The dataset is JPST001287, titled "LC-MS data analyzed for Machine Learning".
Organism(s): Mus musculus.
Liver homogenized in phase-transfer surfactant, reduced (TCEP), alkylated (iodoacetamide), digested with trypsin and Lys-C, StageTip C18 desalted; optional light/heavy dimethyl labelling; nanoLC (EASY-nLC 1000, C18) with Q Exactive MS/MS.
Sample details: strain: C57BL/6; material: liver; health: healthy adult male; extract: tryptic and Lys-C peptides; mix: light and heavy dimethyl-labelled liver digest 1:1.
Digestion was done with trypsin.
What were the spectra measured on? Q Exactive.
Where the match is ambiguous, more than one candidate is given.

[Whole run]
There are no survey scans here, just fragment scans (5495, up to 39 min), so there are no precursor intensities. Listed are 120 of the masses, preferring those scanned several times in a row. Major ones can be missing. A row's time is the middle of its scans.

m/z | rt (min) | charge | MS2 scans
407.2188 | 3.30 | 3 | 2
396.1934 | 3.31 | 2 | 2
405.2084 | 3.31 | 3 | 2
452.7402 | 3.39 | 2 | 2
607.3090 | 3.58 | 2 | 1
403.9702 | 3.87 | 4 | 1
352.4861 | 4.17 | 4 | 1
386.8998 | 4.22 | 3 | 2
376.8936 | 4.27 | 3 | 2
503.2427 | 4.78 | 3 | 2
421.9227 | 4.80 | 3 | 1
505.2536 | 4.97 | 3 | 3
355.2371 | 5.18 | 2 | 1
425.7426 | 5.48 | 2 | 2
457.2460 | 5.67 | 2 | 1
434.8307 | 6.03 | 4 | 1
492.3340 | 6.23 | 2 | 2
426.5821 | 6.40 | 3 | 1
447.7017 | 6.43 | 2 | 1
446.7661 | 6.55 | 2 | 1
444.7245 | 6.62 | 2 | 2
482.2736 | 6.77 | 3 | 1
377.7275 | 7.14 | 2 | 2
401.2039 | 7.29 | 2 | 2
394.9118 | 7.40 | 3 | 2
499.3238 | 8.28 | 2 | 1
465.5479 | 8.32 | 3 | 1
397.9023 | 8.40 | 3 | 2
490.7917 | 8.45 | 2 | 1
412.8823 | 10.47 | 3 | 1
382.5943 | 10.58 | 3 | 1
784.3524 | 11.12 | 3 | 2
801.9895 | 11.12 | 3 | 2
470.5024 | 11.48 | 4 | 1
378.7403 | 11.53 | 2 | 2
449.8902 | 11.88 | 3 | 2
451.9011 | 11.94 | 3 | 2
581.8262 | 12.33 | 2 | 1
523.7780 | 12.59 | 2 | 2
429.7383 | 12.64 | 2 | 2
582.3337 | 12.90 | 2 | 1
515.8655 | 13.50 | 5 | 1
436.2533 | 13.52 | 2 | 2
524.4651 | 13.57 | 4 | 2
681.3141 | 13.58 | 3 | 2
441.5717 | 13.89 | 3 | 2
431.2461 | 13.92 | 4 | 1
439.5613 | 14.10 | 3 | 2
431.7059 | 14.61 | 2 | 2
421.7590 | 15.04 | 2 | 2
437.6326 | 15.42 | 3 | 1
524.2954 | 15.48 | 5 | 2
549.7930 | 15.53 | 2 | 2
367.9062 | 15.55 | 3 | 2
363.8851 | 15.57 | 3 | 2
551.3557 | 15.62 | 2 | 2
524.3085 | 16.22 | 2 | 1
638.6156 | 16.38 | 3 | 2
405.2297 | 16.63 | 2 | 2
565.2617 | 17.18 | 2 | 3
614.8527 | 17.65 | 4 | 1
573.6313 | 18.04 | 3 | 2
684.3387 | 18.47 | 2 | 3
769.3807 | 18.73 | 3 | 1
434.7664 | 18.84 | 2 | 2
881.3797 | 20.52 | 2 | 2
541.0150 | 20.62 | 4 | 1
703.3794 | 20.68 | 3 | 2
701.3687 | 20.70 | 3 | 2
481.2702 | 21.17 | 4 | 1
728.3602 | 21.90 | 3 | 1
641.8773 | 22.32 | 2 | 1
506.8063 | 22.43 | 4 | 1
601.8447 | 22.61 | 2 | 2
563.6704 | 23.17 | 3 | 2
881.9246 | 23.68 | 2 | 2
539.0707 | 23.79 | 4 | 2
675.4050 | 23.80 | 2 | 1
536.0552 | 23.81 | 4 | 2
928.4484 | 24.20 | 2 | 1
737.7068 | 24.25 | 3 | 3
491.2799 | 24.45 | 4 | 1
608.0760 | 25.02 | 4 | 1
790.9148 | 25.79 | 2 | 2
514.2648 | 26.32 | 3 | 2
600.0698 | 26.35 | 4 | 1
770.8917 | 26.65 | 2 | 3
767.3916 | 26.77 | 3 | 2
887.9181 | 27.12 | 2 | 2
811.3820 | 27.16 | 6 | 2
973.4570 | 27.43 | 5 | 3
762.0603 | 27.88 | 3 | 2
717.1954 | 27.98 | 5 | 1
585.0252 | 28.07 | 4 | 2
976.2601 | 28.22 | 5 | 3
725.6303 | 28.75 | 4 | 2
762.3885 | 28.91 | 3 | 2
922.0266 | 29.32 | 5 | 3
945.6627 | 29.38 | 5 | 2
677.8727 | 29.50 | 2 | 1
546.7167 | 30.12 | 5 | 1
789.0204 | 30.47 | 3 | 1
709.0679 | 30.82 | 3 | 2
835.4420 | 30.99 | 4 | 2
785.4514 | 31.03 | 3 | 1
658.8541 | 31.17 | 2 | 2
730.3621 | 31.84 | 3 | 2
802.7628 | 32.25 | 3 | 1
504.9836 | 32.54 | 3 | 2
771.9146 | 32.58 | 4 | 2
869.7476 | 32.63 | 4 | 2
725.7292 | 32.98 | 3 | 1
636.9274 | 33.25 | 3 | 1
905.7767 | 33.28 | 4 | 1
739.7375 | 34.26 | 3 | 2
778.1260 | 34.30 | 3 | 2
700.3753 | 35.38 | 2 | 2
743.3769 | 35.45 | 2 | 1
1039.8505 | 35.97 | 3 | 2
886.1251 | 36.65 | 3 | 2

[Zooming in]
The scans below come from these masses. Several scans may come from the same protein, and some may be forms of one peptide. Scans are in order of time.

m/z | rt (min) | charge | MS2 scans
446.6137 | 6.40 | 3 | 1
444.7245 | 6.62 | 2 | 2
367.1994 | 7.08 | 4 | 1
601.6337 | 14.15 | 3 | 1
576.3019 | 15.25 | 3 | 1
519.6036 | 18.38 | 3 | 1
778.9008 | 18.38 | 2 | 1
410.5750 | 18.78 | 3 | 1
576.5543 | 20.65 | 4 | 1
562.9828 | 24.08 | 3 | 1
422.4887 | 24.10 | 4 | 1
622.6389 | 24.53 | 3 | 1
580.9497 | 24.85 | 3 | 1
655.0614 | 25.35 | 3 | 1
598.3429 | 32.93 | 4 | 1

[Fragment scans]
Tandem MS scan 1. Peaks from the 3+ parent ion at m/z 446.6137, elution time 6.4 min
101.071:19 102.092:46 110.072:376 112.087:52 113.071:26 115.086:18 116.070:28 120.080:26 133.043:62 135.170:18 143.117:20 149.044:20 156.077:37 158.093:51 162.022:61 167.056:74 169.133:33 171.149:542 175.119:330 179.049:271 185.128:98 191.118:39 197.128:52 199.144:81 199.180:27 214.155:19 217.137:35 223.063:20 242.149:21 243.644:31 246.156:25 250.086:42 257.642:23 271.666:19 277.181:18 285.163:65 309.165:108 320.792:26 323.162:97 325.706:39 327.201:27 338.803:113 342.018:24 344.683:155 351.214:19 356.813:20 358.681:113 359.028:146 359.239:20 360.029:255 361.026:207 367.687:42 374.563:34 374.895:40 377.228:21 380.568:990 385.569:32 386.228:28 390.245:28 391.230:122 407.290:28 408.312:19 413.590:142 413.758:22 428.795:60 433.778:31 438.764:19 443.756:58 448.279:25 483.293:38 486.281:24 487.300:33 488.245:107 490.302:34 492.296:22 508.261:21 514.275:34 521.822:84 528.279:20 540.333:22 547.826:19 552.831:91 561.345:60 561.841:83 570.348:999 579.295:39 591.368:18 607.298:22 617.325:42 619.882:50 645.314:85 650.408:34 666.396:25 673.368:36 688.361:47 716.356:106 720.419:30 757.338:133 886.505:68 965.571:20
Peaks accounted for: 175.12 y1, 246.16 y2, 359.24 y3, 487.30 y4, 673.37 y6, 886.51 y8, 443.76 y8^2, 521.82 y9^2, 570.35 y10^2, 380.57 y10^3, 619.88 y11^2, 413.59 y11^3, 199.14 b2, 490.30 b9^2, 158.09 y1-NH3, 561.35 y10-H2O^2, 561.84 y10-NH3^2, 171.15 a2, 101.07 imm Q, 112.09 imm R-NH3
Best match: VVPK(+28.03)GK(+28.03)GEQIAR
Certainty: very likely, 90%
Protein: Ras-related protein Rab-10 (Rab10, P61027)

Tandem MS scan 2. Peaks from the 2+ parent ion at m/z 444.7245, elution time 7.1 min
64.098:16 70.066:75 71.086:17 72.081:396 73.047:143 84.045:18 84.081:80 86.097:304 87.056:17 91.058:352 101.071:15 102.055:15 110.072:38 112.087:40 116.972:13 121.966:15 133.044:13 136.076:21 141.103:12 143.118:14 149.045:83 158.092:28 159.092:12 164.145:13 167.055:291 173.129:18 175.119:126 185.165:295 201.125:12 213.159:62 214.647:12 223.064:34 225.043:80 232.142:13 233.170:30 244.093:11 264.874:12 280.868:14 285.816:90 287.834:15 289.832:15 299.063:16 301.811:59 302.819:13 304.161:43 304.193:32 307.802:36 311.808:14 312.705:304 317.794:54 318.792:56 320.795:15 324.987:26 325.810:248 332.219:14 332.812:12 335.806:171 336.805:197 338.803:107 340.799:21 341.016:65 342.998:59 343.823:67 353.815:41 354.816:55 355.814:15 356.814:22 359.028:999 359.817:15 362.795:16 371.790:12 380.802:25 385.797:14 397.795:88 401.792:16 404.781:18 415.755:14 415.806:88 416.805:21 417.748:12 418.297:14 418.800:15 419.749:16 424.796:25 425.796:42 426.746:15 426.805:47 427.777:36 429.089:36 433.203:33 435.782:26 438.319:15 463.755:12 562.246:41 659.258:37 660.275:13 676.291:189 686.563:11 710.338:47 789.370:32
Peaks accounted for: 175.12 y1, 304.16 y2, 433.20 y3, 562.25 y4, 676.29 y5, 789.37 y6, 213.16 b2, 158.09 y1-NH3, 659.26 y5-NH3, 185.17 a2, 72.08 imm V, 84.05 imm E-H2O, 86.10 imm L/I, 87.06 imm N, 102.06 imm E, 112.09 imm R-NH3
Best match: VLNEEER
Certainty: near certain, 99%
Protein: Catalase (Cat, P24270)

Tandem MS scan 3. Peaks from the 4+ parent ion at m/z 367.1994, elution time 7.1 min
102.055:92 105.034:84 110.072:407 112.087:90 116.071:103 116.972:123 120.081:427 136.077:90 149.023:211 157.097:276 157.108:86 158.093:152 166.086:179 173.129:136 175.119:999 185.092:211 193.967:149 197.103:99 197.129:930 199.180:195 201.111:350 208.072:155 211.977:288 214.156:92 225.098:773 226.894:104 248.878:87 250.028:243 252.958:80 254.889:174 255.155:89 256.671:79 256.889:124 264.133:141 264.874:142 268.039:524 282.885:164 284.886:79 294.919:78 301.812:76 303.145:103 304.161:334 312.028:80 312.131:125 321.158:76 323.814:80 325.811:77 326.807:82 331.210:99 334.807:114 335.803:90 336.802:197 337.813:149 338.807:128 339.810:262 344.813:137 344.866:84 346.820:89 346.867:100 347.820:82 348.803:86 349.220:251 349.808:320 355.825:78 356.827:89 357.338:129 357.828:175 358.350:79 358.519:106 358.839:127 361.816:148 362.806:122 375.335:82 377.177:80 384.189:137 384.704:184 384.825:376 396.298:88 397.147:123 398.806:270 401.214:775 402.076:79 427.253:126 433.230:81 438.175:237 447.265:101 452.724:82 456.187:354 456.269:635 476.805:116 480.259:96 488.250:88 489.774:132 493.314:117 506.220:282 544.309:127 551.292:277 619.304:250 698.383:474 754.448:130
Peaks accounted for: 175.12 y1, 304.16 y2, 401.21 y3, 201.11 y3^2, 488.25 y4, 698.38 y6, 456.27 y8^2, 225.10 b2, 312.13 b3, 456.19 b5, 384.70 b8^2, 433.23 b9^2, 489.77 b10^2, 157.11 y1-H2O, 158.09 y1-NH3, 384.19 y3-NH3, 447.27 y8-H2O^2, 438.18 b5-H2O, 197.10 a2, 102.06 imm E, 110.07 imm H, 112.09 imm R-NH3
Best match: SHSSGVGK(+28.03)PLSPER
Certainty: very likely, 90%
Protein: Histidine ammonia-lyase (Hal, P35492)

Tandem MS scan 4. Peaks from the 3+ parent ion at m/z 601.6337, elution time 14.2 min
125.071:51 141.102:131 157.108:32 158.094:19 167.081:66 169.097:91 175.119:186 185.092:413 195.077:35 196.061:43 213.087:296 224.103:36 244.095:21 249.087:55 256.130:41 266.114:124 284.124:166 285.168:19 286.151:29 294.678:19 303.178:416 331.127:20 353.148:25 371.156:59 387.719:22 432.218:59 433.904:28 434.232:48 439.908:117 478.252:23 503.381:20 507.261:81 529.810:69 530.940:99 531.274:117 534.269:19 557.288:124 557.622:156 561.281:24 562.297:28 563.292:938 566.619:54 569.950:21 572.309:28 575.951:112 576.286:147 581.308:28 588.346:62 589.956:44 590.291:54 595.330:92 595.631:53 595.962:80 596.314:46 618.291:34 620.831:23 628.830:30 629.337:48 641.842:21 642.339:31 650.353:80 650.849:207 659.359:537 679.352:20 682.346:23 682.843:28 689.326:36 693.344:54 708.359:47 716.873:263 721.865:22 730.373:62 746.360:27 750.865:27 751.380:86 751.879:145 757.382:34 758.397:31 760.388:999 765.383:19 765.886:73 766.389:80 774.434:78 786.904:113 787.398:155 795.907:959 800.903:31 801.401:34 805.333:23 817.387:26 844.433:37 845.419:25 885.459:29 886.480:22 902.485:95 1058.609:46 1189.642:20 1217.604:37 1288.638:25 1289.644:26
Peaks accounted for: 175.12 y1, 303.18 y2, 432.22 y3, 588.35 y4, 294.68 y4^2, 387.72 y5^2, 902.49 y6, 1058.61 y7, 529.81 y7^2, 1189.64 y8, 595.33 y8^2, 659.36 y9^2, 716.87 y10^2, 760.39 y11^2, 507.26 y11^3, 795.91 y12^2, 530.94 y12^3, 844.43 y13^2, 563.29 y13^3, 213.09 b2, 284.12 b3, 371.16 b4, 750.87 b12^2, 157.11 y1-H2O, 158.09 y1-NH3, 285.17 y2-H2O, 286.15 y2-NH3, 885.46 y6-NH3, 650.35 y9-H2O^2, 650.85 y9-NH3^2, 708.36 y10-NH3^2, 751.38 y11-H2O^2, 751.88 y11-NH3^2, 786.90 y12-H2O^2, 787.40 y12-NH3^2, 195.08 b2-H2O, 266.11 b3-H2O, 353.15 b4-H2O, 185.09 a2, 256.13 a3, 595.63 precursor-H2O^3, 595.96 precursor-NH3^3, 141.10 internal PA-CO, 169.10 internal PA, 244.10 internal DQ, 331.13 internal SDQ, 531.27 y12^3 isotope
Best match: DPASDQMK(+28.03)QWK(+28.03)EQR
Certainty: very likely, 90%
Protein: Catalase (Cat, P24270)

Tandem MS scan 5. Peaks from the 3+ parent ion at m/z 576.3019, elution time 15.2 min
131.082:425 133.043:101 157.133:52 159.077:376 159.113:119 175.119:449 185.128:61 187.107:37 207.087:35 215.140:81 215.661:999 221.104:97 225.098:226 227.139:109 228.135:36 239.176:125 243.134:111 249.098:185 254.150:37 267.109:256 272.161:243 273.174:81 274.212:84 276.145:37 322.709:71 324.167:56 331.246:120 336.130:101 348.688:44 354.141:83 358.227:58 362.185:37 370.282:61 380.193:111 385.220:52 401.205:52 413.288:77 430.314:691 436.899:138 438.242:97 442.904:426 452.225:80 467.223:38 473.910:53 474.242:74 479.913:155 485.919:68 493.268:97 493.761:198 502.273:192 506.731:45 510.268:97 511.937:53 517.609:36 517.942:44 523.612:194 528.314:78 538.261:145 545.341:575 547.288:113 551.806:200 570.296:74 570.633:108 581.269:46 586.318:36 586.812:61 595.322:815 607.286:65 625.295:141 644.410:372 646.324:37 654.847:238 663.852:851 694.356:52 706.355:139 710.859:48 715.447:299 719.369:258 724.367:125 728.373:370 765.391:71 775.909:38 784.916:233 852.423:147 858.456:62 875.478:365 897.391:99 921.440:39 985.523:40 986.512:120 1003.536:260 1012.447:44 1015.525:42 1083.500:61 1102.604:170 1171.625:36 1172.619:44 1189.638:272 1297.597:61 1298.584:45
Peaks accounted for: 175.12 y1, 331.25 y2, 430.31 y3, 215.66 y3^2, 545.34 y4, 273.17 y4^2, 644.41 y5, 322.71 y5^2, 715.45 y6, 358.23 y6^2, 875.48 y7, 438.24 y7^2, 1003.54 y8, 502.27 y8^2, 1102.60 y9, 551.81 y9^2, 1189.64 y10, 595.32 y10^2, 663.85 y11^2, 728.37 y12^2, 485.92 y12^3, 784.92 y13^2, 523.61 y13^3, 547.29 y14^3, 159.08 b2, 272.16 b3, 401.21 b4, 538.26 b5, 625.30 b6, 724.37 b7, 852.42 b8, 1012.45 b9, 506.73 b9^2, 1083.50 b10, 1297.60 b12, 413.29 y3-NH3, 528.31 y4-NH3, 858.46 y7-NH3, 985.52 y8-H2O, 986.51 y8-NH3, 493.27 y8-H2O^2, 493.76 y8-NH3^2, 1171.63 y10-H2O, 1172.62 y10-NH3, 586.32 y10-H2O^2, 586.81 y10-NH3^2, 654.85 y11-H2O^2, 719.37 y12-H2O^2, 775.91 y13-H2O^2, 254.15 b3-H2O, 607.29 b6-H2O, 706.36 b7-H2O, 131.08 a2, 510.27 a5, 570.30 precursor-H2O^3, 157.13 internal AL-CO, 159.11 internal SV-CO, 185.13 internal AL, 187.11 internal SV, 207.09 internal HS-H2O, 215.14 internal LE-CO, 225.10 internal HS, 228.14 internal VQ, 243.13 internal LE, 249.10 internal EH-H2O, 267.11 internal EH, 324.17 internal HSV, 336.13 internal EHS-H2O, 354.14 internal EHS, 362.19 internal LEH-H2O, 380.19 internal LEH, 452.23 internal HSVQ, 467.22 internal LEHS, 133.04 imm C(cam), 570.63 precursor-H2O^3 isotope
Best match: SALEHSVQC(+57.02)AVDVK(+28.03)R
Certainty: very likely, 90%
Protein: Catalase (Cat, P24270)

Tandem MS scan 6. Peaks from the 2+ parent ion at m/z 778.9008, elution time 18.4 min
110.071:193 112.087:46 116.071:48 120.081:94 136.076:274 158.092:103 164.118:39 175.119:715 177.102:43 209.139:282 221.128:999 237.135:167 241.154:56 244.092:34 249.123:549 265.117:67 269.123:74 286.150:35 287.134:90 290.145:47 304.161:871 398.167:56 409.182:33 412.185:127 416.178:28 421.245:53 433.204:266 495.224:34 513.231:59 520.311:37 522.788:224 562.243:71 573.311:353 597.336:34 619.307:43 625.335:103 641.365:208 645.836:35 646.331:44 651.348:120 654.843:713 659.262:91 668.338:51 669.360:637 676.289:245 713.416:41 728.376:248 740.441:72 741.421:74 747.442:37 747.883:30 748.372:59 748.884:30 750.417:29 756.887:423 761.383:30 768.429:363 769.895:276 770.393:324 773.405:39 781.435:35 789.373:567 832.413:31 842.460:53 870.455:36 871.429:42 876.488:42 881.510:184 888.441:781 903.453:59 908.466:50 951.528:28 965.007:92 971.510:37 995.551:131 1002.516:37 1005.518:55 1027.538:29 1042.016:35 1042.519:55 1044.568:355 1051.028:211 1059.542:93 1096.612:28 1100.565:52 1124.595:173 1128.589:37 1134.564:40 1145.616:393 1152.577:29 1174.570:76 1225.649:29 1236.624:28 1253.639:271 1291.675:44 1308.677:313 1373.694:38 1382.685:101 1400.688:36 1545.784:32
Against scan 2, this peptide measures about 668.35 Da heavier. Shared peaks include scan 2's y1, y2, y3, y4, y5 and y6. Moved by the same mass: scan 2's b2 to 881.51 (b7 here).
Peaks accounted for: 175.12 y1, 304.16 y2, 433.20 y3, 562.24 y4, 676.29 y5, 789.37 y6, 888.44 y7, 1044.57 y8, 522.79 y8^2, 1145.62 y9, 573.31 y9^2, 1308.68 y10, 654.84 y10^2, 728.38 y11^2, 249.12 b2, 412.19 b3, 513.23 b4, 669.36 b5, 768.43 b6, 881.51 b7, 995.55 b8, 1124.60 b9, 1253.64 b10, 1382.69 b11, 158.09 y1-NH3, 286.15 y2-H2O, 287.13 y2-NH3, 416.18 y3-NH3, 659.26 y5-NH3, 1027.54 y8-NH3, 1128.59 y9-NH3, 645.84 y10-H2O^2, 646.33 y10-NH3^2, 495.22 b4-H2O, 651.35 b5-H2O, 750.42 b6-H2O, 1236.62 b10-NH3, 221.13 a2, 641.37 a5, 1225.65 a10, 769.90 precursor-H2O^2, 770.39 precursor-NH3^2, 244.09 internal NE, 265.12 internal YT, 421.25 internal YTK(+28.03), 520.31 internal YTK(+28.03)V, 112.09 imm R-NH3, 120.08 imm F, 136.08 imm Y
Best match: TFYTK(+28.03)VLNEEER
Certainty: very likely, 90%
Protein: Catalase (Cat, P24270)

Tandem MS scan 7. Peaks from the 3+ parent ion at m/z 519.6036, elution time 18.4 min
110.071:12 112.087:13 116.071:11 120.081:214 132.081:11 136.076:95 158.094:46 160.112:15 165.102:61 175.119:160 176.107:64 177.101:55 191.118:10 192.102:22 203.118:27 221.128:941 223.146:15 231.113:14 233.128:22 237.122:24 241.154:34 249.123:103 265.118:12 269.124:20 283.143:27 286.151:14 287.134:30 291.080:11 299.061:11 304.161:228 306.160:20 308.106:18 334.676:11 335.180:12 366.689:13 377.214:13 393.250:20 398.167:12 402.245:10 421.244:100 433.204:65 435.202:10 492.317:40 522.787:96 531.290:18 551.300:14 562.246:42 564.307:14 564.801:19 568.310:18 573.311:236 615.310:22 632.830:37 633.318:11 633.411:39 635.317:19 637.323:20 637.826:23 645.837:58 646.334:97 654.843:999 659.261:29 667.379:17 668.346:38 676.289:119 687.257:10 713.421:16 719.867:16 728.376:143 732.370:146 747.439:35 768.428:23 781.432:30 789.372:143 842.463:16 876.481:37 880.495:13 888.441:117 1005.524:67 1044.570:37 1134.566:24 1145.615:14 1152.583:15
The same neutral mass as scan 6, in a different charge state and at about the same time. The peaks in common include that scan's y6, y7, y8, y8^2, y9, y9^2, y10^2 and y11^2.
Peaks accounted for: 175.12 y1, 304.16 y2, 433.20 y3, 562.25 y4, 676.29 y5, 789.37 y6, 888.44 y7, 1044.57 y8, 522.79 y8^2, 1145.62 y9, 573.31 y9^2, 654.84 y10^2, 728.38 y11^2, 249.12 b2, 335.18 b5^2, 768.43 b6, 158.09 y1-NH3, 286.15 y2-H2O, 287.13 y2-NH3, 659.26 y5-NH3, 564.31 y9-H2O^2, 564.80 y9-NH3^2, 645.84 y10-H2O^2, 646.33 y10-NH3^2, 719.87 y11-NH3^2, 231.11 b2-H2O, 221.13 a2, 237.12 internal YT-CO, 265.12 internal YT, 421.24 internal YTK(+28.03), 568.31 internal FYTK(+28.03), 112.09 imm R-NH3, 120.08 imm F, 136.08 imm Y
Best match: TFYTK(+28.03)VLNEEER
Certainty: very likely, 90%
Protein: Catalase (Cat, P24270)

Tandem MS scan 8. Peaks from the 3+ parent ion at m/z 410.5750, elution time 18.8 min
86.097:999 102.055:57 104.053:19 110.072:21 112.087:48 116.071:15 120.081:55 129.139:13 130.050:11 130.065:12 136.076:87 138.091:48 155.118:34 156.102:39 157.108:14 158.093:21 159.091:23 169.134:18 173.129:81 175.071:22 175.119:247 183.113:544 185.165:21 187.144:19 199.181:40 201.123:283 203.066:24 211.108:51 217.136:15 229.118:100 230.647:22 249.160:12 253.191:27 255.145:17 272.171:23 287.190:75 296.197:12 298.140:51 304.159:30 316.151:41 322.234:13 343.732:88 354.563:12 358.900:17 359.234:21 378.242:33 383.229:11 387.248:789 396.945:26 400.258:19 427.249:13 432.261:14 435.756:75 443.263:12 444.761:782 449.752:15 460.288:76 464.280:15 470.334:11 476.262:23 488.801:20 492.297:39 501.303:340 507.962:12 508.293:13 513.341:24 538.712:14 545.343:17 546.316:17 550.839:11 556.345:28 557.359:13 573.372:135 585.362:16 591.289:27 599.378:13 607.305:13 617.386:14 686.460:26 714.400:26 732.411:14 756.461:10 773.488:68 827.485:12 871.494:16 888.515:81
Peaks accounted for: 175.12 y1, 304.16 y2, 460.29 y3, 230.65 y3^2, 573.37 y4, 287.19 y4^2, 686.46 y5, 343.73 y5^2, 773.49 y6, 387.25 y6^2, 888.52 y7, 444.76 y7^2, 501.30 y8^2, 550.84 y9^2, 229.12 b2, 157.11 y1-H2O, 158.09 y1-NH3, 443.26 y3-NH3, 556.35 y4-NH3, 756.46 y6-NH3, 378.24 y6-H2O^2, 871.49 y7-NH3, 435.76 y7-H2O^2, 492.30 y8-H2O^2, 211.11 b2-H2O, 102.06 a1, 201.12 a2, 175.07 internal DS-CO, 203.07 internal DS, 298.14 internal IDS-H2O, 316.15 internal IDS, 470.33 internal SIIK(+28.03), 86.10 imm L/I, 112.09 imm R-NH3
Best match: EVIDSIIK(+28.03)ER
Certainty: very likely, 90%
Protein: Histidine ammonia-lyase (Hal, P35492)

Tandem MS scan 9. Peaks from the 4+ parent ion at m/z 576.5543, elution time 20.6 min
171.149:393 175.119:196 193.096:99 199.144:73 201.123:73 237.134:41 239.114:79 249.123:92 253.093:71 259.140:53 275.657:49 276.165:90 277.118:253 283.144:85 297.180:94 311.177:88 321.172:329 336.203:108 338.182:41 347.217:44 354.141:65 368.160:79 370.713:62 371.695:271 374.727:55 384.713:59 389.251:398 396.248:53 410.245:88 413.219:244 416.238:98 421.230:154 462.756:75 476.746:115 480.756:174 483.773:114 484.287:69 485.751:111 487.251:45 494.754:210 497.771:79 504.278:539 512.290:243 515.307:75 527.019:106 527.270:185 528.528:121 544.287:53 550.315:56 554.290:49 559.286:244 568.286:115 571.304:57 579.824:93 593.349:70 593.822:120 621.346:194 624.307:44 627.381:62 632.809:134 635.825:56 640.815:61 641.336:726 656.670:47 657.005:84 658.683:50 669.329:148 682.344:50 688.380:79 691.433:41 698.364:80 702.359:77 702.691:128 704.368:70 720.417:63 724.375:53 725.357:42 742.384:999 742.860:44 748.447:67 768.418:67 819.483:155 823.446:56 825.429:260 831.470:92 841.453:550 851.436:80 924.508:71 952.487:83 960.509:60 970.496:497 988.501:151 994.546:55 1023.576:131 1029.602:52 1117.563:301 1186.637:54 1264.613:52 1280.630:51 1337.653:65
Peaks accounted for: 175.12 y1, 276.17 y2, 389.25 y3, 504.28 y4, 641.34 y5, 321.17 y5^2, 742.38 y6, 371.70 y6^2, 841.45 y7, 421.23 y7^2, 970.50 y8, 485.75 y8^2, 1117.56 y9, 559.29 y9^2, 1280.63 y10, 640.82 y10^2, 1337.65 y11, 669.33 y11^2, 742.86 y12^2, 656.67 y18^3, 702.36 y19^3, 527.02 y19^4, 199.14 b2, 336.20 b3, 748.45 b8, 374.73 b8^2, 819.48 b9, 410.25 b9^2, 1023.58 b11, 512.29 b11^2, 1186.64 b12, 593.82 b12^2, 259.14 y2-NH3, 487.25 y4-NH3, 624.31 y5-NH3, 724.38 y6-H2O, 725.36 y6-NH3, 823.45 y7-H2O, 952.49 y8-H2O, 476.75 y8-H2O^2, 171.15 a2, 201.12 internal VT, 237.13 internal VH, 239.11 internal TH, 249.12 internal FE-CO, 253.09 internal HD, 277.12 internal FE, 338.18 internal VTH, 354.14 internal THD, 368.16 internal FGY, 527.27 y19^4 isotope, 657.01 y18^3 isotope, 702.69 y19^3 isotope
Best match: VVHAK(+28.03)GAGAFGYFEVTHDITR
Certainty: very likely, 85%
Protein: Catalase (Cat, P24270)

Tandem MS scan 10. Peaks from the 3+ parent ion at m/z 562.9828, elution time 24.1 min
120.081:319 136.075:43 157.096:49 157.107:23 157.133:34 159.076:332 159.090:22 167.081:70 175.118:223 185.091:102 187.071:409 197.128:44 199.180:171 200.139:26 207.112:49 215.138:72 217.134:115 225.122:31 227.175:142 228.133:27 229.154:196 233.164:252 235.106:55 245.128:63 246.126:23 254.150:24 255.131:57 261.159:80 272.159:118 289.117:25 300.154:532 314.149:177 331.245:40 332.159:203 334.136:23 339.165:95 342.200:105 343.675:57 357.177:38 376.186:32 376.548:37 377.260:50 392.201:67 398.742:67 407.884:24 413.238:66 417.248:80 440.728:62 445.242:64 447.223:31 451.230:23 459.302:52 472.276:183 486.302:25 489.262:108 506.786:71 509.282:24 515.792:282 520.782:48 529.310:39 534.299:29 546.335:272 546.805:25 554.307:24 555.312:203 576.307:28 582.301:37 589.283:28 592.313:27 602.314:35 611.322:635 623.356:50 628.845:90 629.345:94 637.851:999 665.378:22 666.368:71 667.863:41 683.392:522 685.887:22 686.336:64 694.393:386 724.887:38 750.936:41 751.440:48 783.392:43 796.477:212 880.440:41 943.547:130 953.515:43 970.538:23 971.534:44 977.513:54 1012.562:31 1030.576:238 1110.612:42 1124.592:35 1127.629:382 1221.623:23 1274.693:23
Peaks accounted for: 175.12 y1, 331.25 y2, 459.30 y3, 546.34 y4, 683.39 y5, 342.20 y5^2, 796.48 y6, 398.74 y6^2, 943.55 y7, 472.28 y7^2, 1030.58 y8, 515.79 y8^2, 1127.63 y9, 1274.69 y10, 637.85 y10^2, 694.39 y11^2, 750.94 y12^2, 187.07 b2, 300.15 b3, 413.24 b4, 157.11 y1-H2O, 529.31 y4-NH3, 665.38 y5-H2O, 666.37 y5-NH3, 1012.56 y8-H2O, 506.79 y8-H2O^2, 1110.61 y9-NH3, 555.31 y9-H2O^2, 628.85 y10-H2O^2, 629.35 y10-NH3^2, 685.89 y11-NH3^2, 159.08 a2, 272.16 a3, 157.10 internal PS-CO, 167.08 internal PS-H2O, 185.09 internal PS, 199.18 internal IL-CO, 207.11 internal SF-CO, 217.13 internal FP-CO, 227.18 internal IL, 233.16 internal LF-CO, 235.11 internal SF, 245.13 internal FP, 261.16 internal LF, 314.15 internal FPS-H2O, 332.16 internal FPS, 445.24 internal LFPS, 509.28 internal HSQK(+28.03), 582.30 internal PSFIH, 120.08 imm F, 751.44 y12^2 isotope
Best match: DAILFPSFIHSQK(+28.03)R
Certainty: toss-up, 60%
Close rivals: DALLFPSFIHSQK(+28.03)R [long shot, 25%]
Leucine and isoleucine cannot be told apart here.
Protein: Catalase (Cat, P24270)

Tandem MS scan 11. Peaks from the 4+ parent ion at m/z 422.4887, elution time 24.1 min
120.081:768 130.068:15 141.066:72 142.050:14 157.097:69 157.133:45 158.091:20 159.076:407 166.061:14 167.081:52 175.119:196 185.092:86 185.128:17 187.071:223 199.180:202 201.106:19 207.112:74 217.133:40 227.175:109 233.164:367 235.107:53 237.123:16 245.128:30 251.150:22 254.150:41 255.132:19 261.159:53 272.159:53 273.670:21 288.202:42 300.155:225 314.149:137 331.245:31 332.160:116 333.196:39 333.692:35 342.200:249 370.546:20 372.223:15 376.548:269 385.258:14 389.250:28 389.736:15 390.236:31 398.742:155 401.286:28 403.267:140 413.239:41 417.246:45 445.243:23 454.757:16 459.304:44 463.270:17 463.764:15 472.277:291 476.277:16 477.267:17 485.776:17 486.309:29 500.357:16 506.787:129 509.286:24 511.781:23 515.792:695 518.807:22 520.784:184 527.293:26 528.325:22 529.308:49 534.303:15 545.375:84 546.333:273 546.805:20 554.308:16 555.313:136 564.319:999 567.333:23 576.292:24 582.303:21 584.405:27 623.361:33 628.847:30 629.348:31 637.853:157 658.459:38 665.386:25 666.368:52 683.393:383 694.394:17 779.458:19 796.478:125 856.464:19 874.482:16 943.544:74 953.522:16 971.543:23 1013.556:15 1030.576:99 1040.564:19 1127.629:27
Peaks accounted for: 175.12 y1, 331.25 y2, 459.30 y3, 546.33 y4, 273.67 y4^2, 683.39 y5, 342.20 y5^2, 796.48 y6, 398.74 y6^2, 943.54 y7, 472.28 y7^2, 1030.58 y8, 515.79 y8^2, 1127.63 y9, 564.32 y9^2, 376.55 y9^3, 637.85 y10^2, 694.39 y11^2, 463.27 y11^3, 187.07 b2, 300.16 b3, 413.24 b4, 158.09 y1-NH3, 528.33 y4-H2O, 529.31 y4-NH3, 665.39 y5-H2O, 666.37 y5-NH3, 333.20 y5-H2O^2, 779.46 y6-NH3, 389.74 y6-H2O^2, 463.76 y7-NH3^2, 1013.56 y8-NH3, 506.79 y8-H2O^2, 555.31 y9-H2O^2, 628.85 y10-H2O^2, 159.08 a2, 272.16 a3, 157.10 internal PS-CO, 157.13 internal AI-CO, 167.08 internal PS-H2O, 185.09 internal PS, 185.13 internal AI, 199.18 internal IL-CO, 207.11 internal SF-CO, 217.13 internal FP-CO, 227.18 internal IL, 233.16 internal LF-CO, 235.11 internal SF, 245.13 internal FP, 251.15 internal IH, 261.16 internal LF, 314.15 internal FPS-H2O, 332.16 internal FPS, 372.22 internal SQK(+28.03), 445.24 internal LFPS, 582.30 internal PSFIH, 120.08 imm F, 629.35 y10-H2O^2 isotope
Best match: DAILFPSFIHSQK(+28.03)R
Certainty: toss-up, 60%
Close rivals: DALLFPSFIHSQK(+28.03)R [long shot, 25%]
Leucine and isoleucine cannot be told apart here.
Protein: Catalase (Cat, P24270)

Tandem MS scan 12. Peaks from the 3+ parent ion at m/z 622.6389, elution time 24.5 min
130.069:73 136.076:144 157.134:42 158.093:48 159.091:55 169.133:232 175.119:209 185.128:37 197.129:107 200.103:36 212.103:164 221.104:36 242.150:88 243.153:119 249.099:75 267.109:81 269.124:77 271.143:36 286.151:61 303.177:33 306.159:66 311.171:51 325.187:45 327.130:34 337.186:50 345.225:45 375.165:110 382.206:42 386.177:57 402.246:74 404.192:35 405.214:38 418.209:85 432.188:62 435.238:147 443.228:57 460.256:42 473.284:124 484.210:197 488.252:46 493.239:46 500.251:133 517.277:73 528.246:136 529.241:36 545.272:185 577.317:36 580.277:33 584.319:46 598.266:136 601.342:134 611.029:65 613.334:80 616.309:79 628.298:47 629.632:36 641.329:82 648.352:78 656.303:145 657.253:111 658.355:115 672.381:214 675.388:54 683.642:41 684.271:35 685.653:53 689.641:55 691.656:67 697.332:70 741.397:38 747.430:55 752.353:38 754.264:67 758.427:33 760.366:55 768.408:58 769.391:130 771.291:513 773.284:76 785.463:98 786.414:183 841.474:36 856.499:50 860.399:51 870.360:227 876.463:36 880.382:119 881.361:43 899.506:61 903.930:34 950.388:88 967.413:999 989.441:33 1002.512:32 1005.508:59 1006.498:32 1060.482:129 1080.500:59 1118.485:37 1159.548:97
Peaks accounted for: 175.12 y1, 435.24 y3, 657.25 y4, 771.29 y5, 870.36 y6, 967.41 y7, 484.21 y7^2, 1080.50 y8, 382.21 b4, 545.27 b5, 658.36 b6, 786.41 b7, 899.51 b8, 158.09 y1-NH3, 418.21 y3-NH3, 754.26 y5-NH3, 950.39 y7-NH3, 528.25 b5-NH3, 641.33 b6-NH3, 768.41 b7-H2O, 769.39 b7-NH3, 517.28 a5, 169.13 internal PV-CO, 197.13 internal PV, 212.10 internal PN, 242.15 internal LQ, 269.12 internal GPN, 311.17 internal PVN, 375.17 internal PNY, 405.21 internal YLQ, 432.19 internal GPNY, 488.25 internal PNYL, 616.31 internal PNYLQ, 136.08 imm Y
Best match: LGPNYLQIPVNC(+119.00)PYR
Certainty: very likely, 90%
Protein: Catalase (Cat, P24270)

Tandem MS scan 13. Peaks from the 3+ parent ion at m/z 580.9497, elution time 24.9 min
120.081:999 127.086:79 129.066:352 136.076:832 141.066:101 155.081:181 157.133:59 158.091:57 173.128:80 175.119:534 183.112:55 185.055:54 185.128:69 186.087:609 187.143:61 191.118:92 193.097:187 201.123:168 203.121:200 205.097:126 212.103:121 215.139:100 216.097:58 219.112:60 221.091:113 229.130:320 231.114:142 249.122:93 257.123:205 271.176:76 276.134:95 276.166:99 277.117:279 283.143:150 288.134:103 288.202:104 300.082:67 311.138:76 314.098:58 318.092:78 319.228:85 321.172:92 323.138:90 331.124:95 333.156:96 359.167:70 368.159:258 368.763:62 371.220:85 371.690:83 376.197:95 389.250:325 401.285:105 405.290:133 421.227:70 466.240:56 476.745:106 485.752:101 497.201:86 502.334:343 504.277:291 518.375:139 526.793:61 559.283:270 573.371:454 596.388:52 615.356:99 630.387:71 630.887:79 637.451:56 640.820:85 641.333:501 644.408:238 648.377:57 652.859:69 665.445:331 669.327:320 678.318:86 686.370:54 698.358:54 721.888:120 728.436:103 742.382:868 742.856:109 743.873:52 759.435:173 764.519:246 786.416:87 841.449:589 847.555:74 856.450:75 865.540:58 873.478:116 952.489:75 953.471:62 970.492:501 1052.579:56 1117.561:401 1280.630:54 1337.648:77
Relative to scan 9, this peptide measures about 562.36 Da lighter. Shared peaks include that scan's y8^2, y9, y9^2, y10, y10^2, y11, y11^2 and y12^2. Moved by the same mass: that scan's b8 to 186.09 (b3 here), b9 to 257.12 (b4 here).
Peaks accounted for: 175.12 y1, 276.17 y2, 389.25 y3, 504.28 y4, 641.33 y5, 321.17 y5^2, 742.38 y6, 841.45 y7, 421.23 y7^2, 970.49 y8, 485.75 y8^2, 1117.56 y9, 559.28 y9^2, 1280.63 y10, 640.82 y10^2, 1337.65 y11, 669.33 y11^2, 742.86 y12^2, 129.07 b2, 186.09 b3, 257.12 b4, 952.49 y8-H2O, 953.47 y8-NH3, 476.75 y8-H2O^2, 158.09 a3, 229.13 a4, 173.13 internal VT-CO, 183.11 internal VT-H2O, 187.14 internal IT-CO, 191.12 internal AF-CO, 193.10 internal GY-CO, 201.12 internal VT, 205.10 internal FG, 215.14 internal IT, 219.11 internal AF, 221.09 internal GY, 249.12 internal FE-CO, 276.13 internal GAF, 277.12 internal FE, 283.14 internal YF-CO, 311.14 internal YF, 333.16 internal GAFG, 368.16 internal FGY, 497.20 internal GYFE, 120.08 imm F, 136.08 imm Y
Best match: GAGAFGYFEVTHDITR
Certainty: near certain, 99%
Protein: Catalase (Cat, P24270)

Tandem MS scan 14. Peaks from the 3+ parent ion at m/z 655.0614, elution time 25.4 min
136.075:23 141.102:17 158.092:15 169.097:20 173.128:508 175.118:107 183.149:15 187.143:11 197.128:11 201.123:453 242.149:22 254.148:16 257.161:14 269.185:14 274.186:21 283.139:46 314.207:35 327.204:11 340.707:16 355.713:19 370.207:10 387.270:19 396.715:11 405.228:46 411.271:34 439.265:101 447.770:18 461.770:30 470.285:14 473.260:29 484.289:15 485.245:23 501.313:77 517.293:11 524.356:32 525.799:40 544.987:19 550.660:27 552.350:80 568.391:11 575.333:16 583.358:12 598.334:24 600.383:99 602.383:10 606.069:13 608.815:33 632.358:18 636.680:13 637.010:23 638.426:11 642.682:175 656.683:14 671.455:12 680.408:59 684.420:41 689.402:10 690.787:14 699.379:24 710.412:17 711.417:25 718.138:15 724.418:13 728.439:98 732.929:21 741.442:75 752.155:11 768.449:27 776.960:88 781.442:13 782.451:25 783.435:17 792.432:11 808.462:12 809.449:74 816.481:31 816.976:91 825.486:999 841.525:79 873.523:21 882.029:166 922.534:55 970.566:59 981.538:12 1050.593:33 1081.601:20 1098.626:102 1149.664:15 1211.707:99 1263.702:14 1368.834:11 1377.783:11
Peaks accounted for: 175.12 y1, 274.19 y2, 387.27 y3, 501.31 y4, 600.38 y5, 728.44 y6, 841.53 y7, 970.57 y8, 1098.63 y9, 1211.71 y10, 684.42 y11^2, 741.44 y12^2, 776.96 y13^2, 825.49 y14^2, 550.66 y14^3, 882.03 y15^2, 201.12 b2, 314.21 b3, 158.09 y1-NH3, 257.16 y2-NH3, 484.29 y4-NH3, 583.36 y5-NH3, 711.42 y6-NH3, 1081.60 y9-NH3, 732.93 y12-NH3^2, 768.45 y13-NH3^2, 816.48 y14-H2O^2, 816.98 y14-NH3^2, 873.52 y15-NH3^2, 173.13 a2, 141.10 internal PA-CO, 169.10 internal PA, 242.15 internal LQ, 283.14 internal PAN, 327.20 internal VNL, 439.27 internal PANK(+28.03), 552.35 internal PANK(+28.03)L, 680.41 internal PANK(+28.03)LQ
Best match: TVIPANK(+28.03)LQELQVNLVR
Certainty: very likely, 90%
Protein: Histidine ammonia-lyase (Hal, P35492)

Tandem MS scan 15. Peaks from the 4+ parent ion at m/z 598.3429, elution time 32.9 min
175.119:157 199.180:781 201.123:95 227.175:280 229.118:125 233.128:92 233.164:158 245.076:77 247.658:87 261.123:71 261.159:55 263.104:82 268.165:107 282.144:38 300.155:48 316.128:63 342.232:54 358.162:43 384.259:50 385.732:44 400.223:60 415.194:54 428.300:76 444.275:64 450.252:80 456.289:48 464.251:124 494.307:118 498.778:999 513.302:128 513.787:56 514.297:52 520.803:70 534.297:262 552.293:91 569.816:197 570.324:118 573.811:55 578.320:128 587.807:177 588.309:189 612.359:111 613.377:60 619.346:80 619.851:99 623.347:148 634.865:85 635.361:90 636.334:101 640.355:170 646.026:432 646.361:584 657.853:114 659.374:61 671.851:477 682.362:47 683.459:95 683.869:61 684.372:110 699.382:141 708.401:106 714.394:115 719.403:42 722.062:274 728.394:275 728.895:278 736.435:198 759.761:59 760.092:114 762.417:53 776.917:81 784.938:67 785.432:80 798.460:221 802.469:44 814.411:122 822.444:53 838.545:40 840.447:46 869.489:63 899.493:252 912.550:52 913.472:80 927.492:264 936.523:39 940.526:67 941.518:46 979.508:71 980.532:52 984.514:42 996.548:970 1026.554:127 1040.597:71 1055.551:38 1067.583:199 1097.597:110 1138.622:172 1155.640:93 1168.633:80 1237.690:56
Peaks accounted for: 175.12 y1, 494.31 y3, 247.66 y3^2, 623.35 y4, 736.44 y5, 899.49 y6, 450.25 y6^2, 996.55 y7, 498.78 y7^2, 1067.58 y8, 534.30 y8^2, 1138.62 y9, 569.82 y9^2, 1237.69 y10, 619.35 y10^2, 683.87 y11^2, 776.92 y12^2, 646.03 y15^3, 684.37 y16^3, 722.06 y17^3, 759.76 y18^3, 227.18 b2, 838.55 b7, 719.40 y5-NH3, 199.18 a2, 201.12 internal LD-CO, 229.12 internal LD, 233.13 internal PY-CO, 261.12 internal PY, 282.14 internal EVA-H2O, 300.16 internal EVA, 316.13 internal WE, 384.26 internal QK(+28.03)V, 415.19 internal VWE, 513.30 internal LDQK(+28.03), 659.37 internal PYIEK(+28.03), 619.85 y10^2 isotope, 646.36 y15^3 isotope, 760.09 y18^3 isotope
Best match: LLLDQK(+28.03)VWEVAAPYIEK(+28.03)YR
Certainty: likely, 80%
Protein: Histidine ammonia-lyase (Hal, P35492), if the peptide is right

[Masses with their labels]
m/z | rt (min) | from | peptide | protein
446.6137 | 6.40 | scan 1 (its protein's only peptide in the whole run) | VVPK(+28.03)GK(+28.03)GEQIAR | Rab10 (rests on one peptide)
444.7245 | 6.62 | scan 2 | VLNEEER | Cat
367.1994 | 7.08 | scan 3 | SHSSGVGK(+28.03)PLSPER | Hal
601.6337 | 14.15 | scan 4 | DPASDQMK(+28.03)QWK(+28.03)EQR | Cat
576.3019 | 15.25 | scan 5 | SALEHSVQC(+57.02)AVDVK(+28.03)R | Cat
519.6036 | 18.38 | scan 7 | TFYTK(+28.03)VLNEEER | Cat
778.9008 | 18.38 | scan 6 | TFYTK(+28.03)VLNEEER | Cat
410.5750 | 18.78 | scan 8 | EVIDSIIK(+28.03)ER | Hal
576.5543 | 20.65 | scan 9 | VVHAK(+28.03)GAGAFGYFEVTHDITR | Cat
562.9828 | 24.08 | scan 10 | DAILFPSFIHSQK(+28.03)R (I or L uncertain) | Cat
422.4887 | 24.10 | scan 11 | DAILFPSFIHSQK(+28.03)R (I or L uncertain) | Cat
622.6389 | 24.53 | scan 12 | LGPNYLQIPVNC(+119.00)PYR | Cat
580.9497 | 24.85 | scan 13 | GAGAFGYFEVTHDITR | Cat
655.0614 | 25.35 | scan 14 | TVIPANK(+28.03)LQELQVNLVR | Hal
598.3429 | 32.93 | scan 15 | LLLDQK(+28.03)VWEVAAPYIEK(+28.03)YR (uncertain) | Hal, if the peptide is right

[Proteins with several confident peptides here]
- Scans 2, 4, 5, 6, 7, 9, 10, 11, 12 and 13: 8 peptides of Catalase (Cat, P24270). These scans cover residues 6-19, 73-93, 157-170, 366-380, 417-431 and 445-456 of its 527 residues.
- Scans 3, 8 and 14: 3 peptides of Histidine ammonia-lyase (Hal, P35492). These scans cover residues 151-160 and 176-206 of its 657 residues. Scan 15 may belong here too.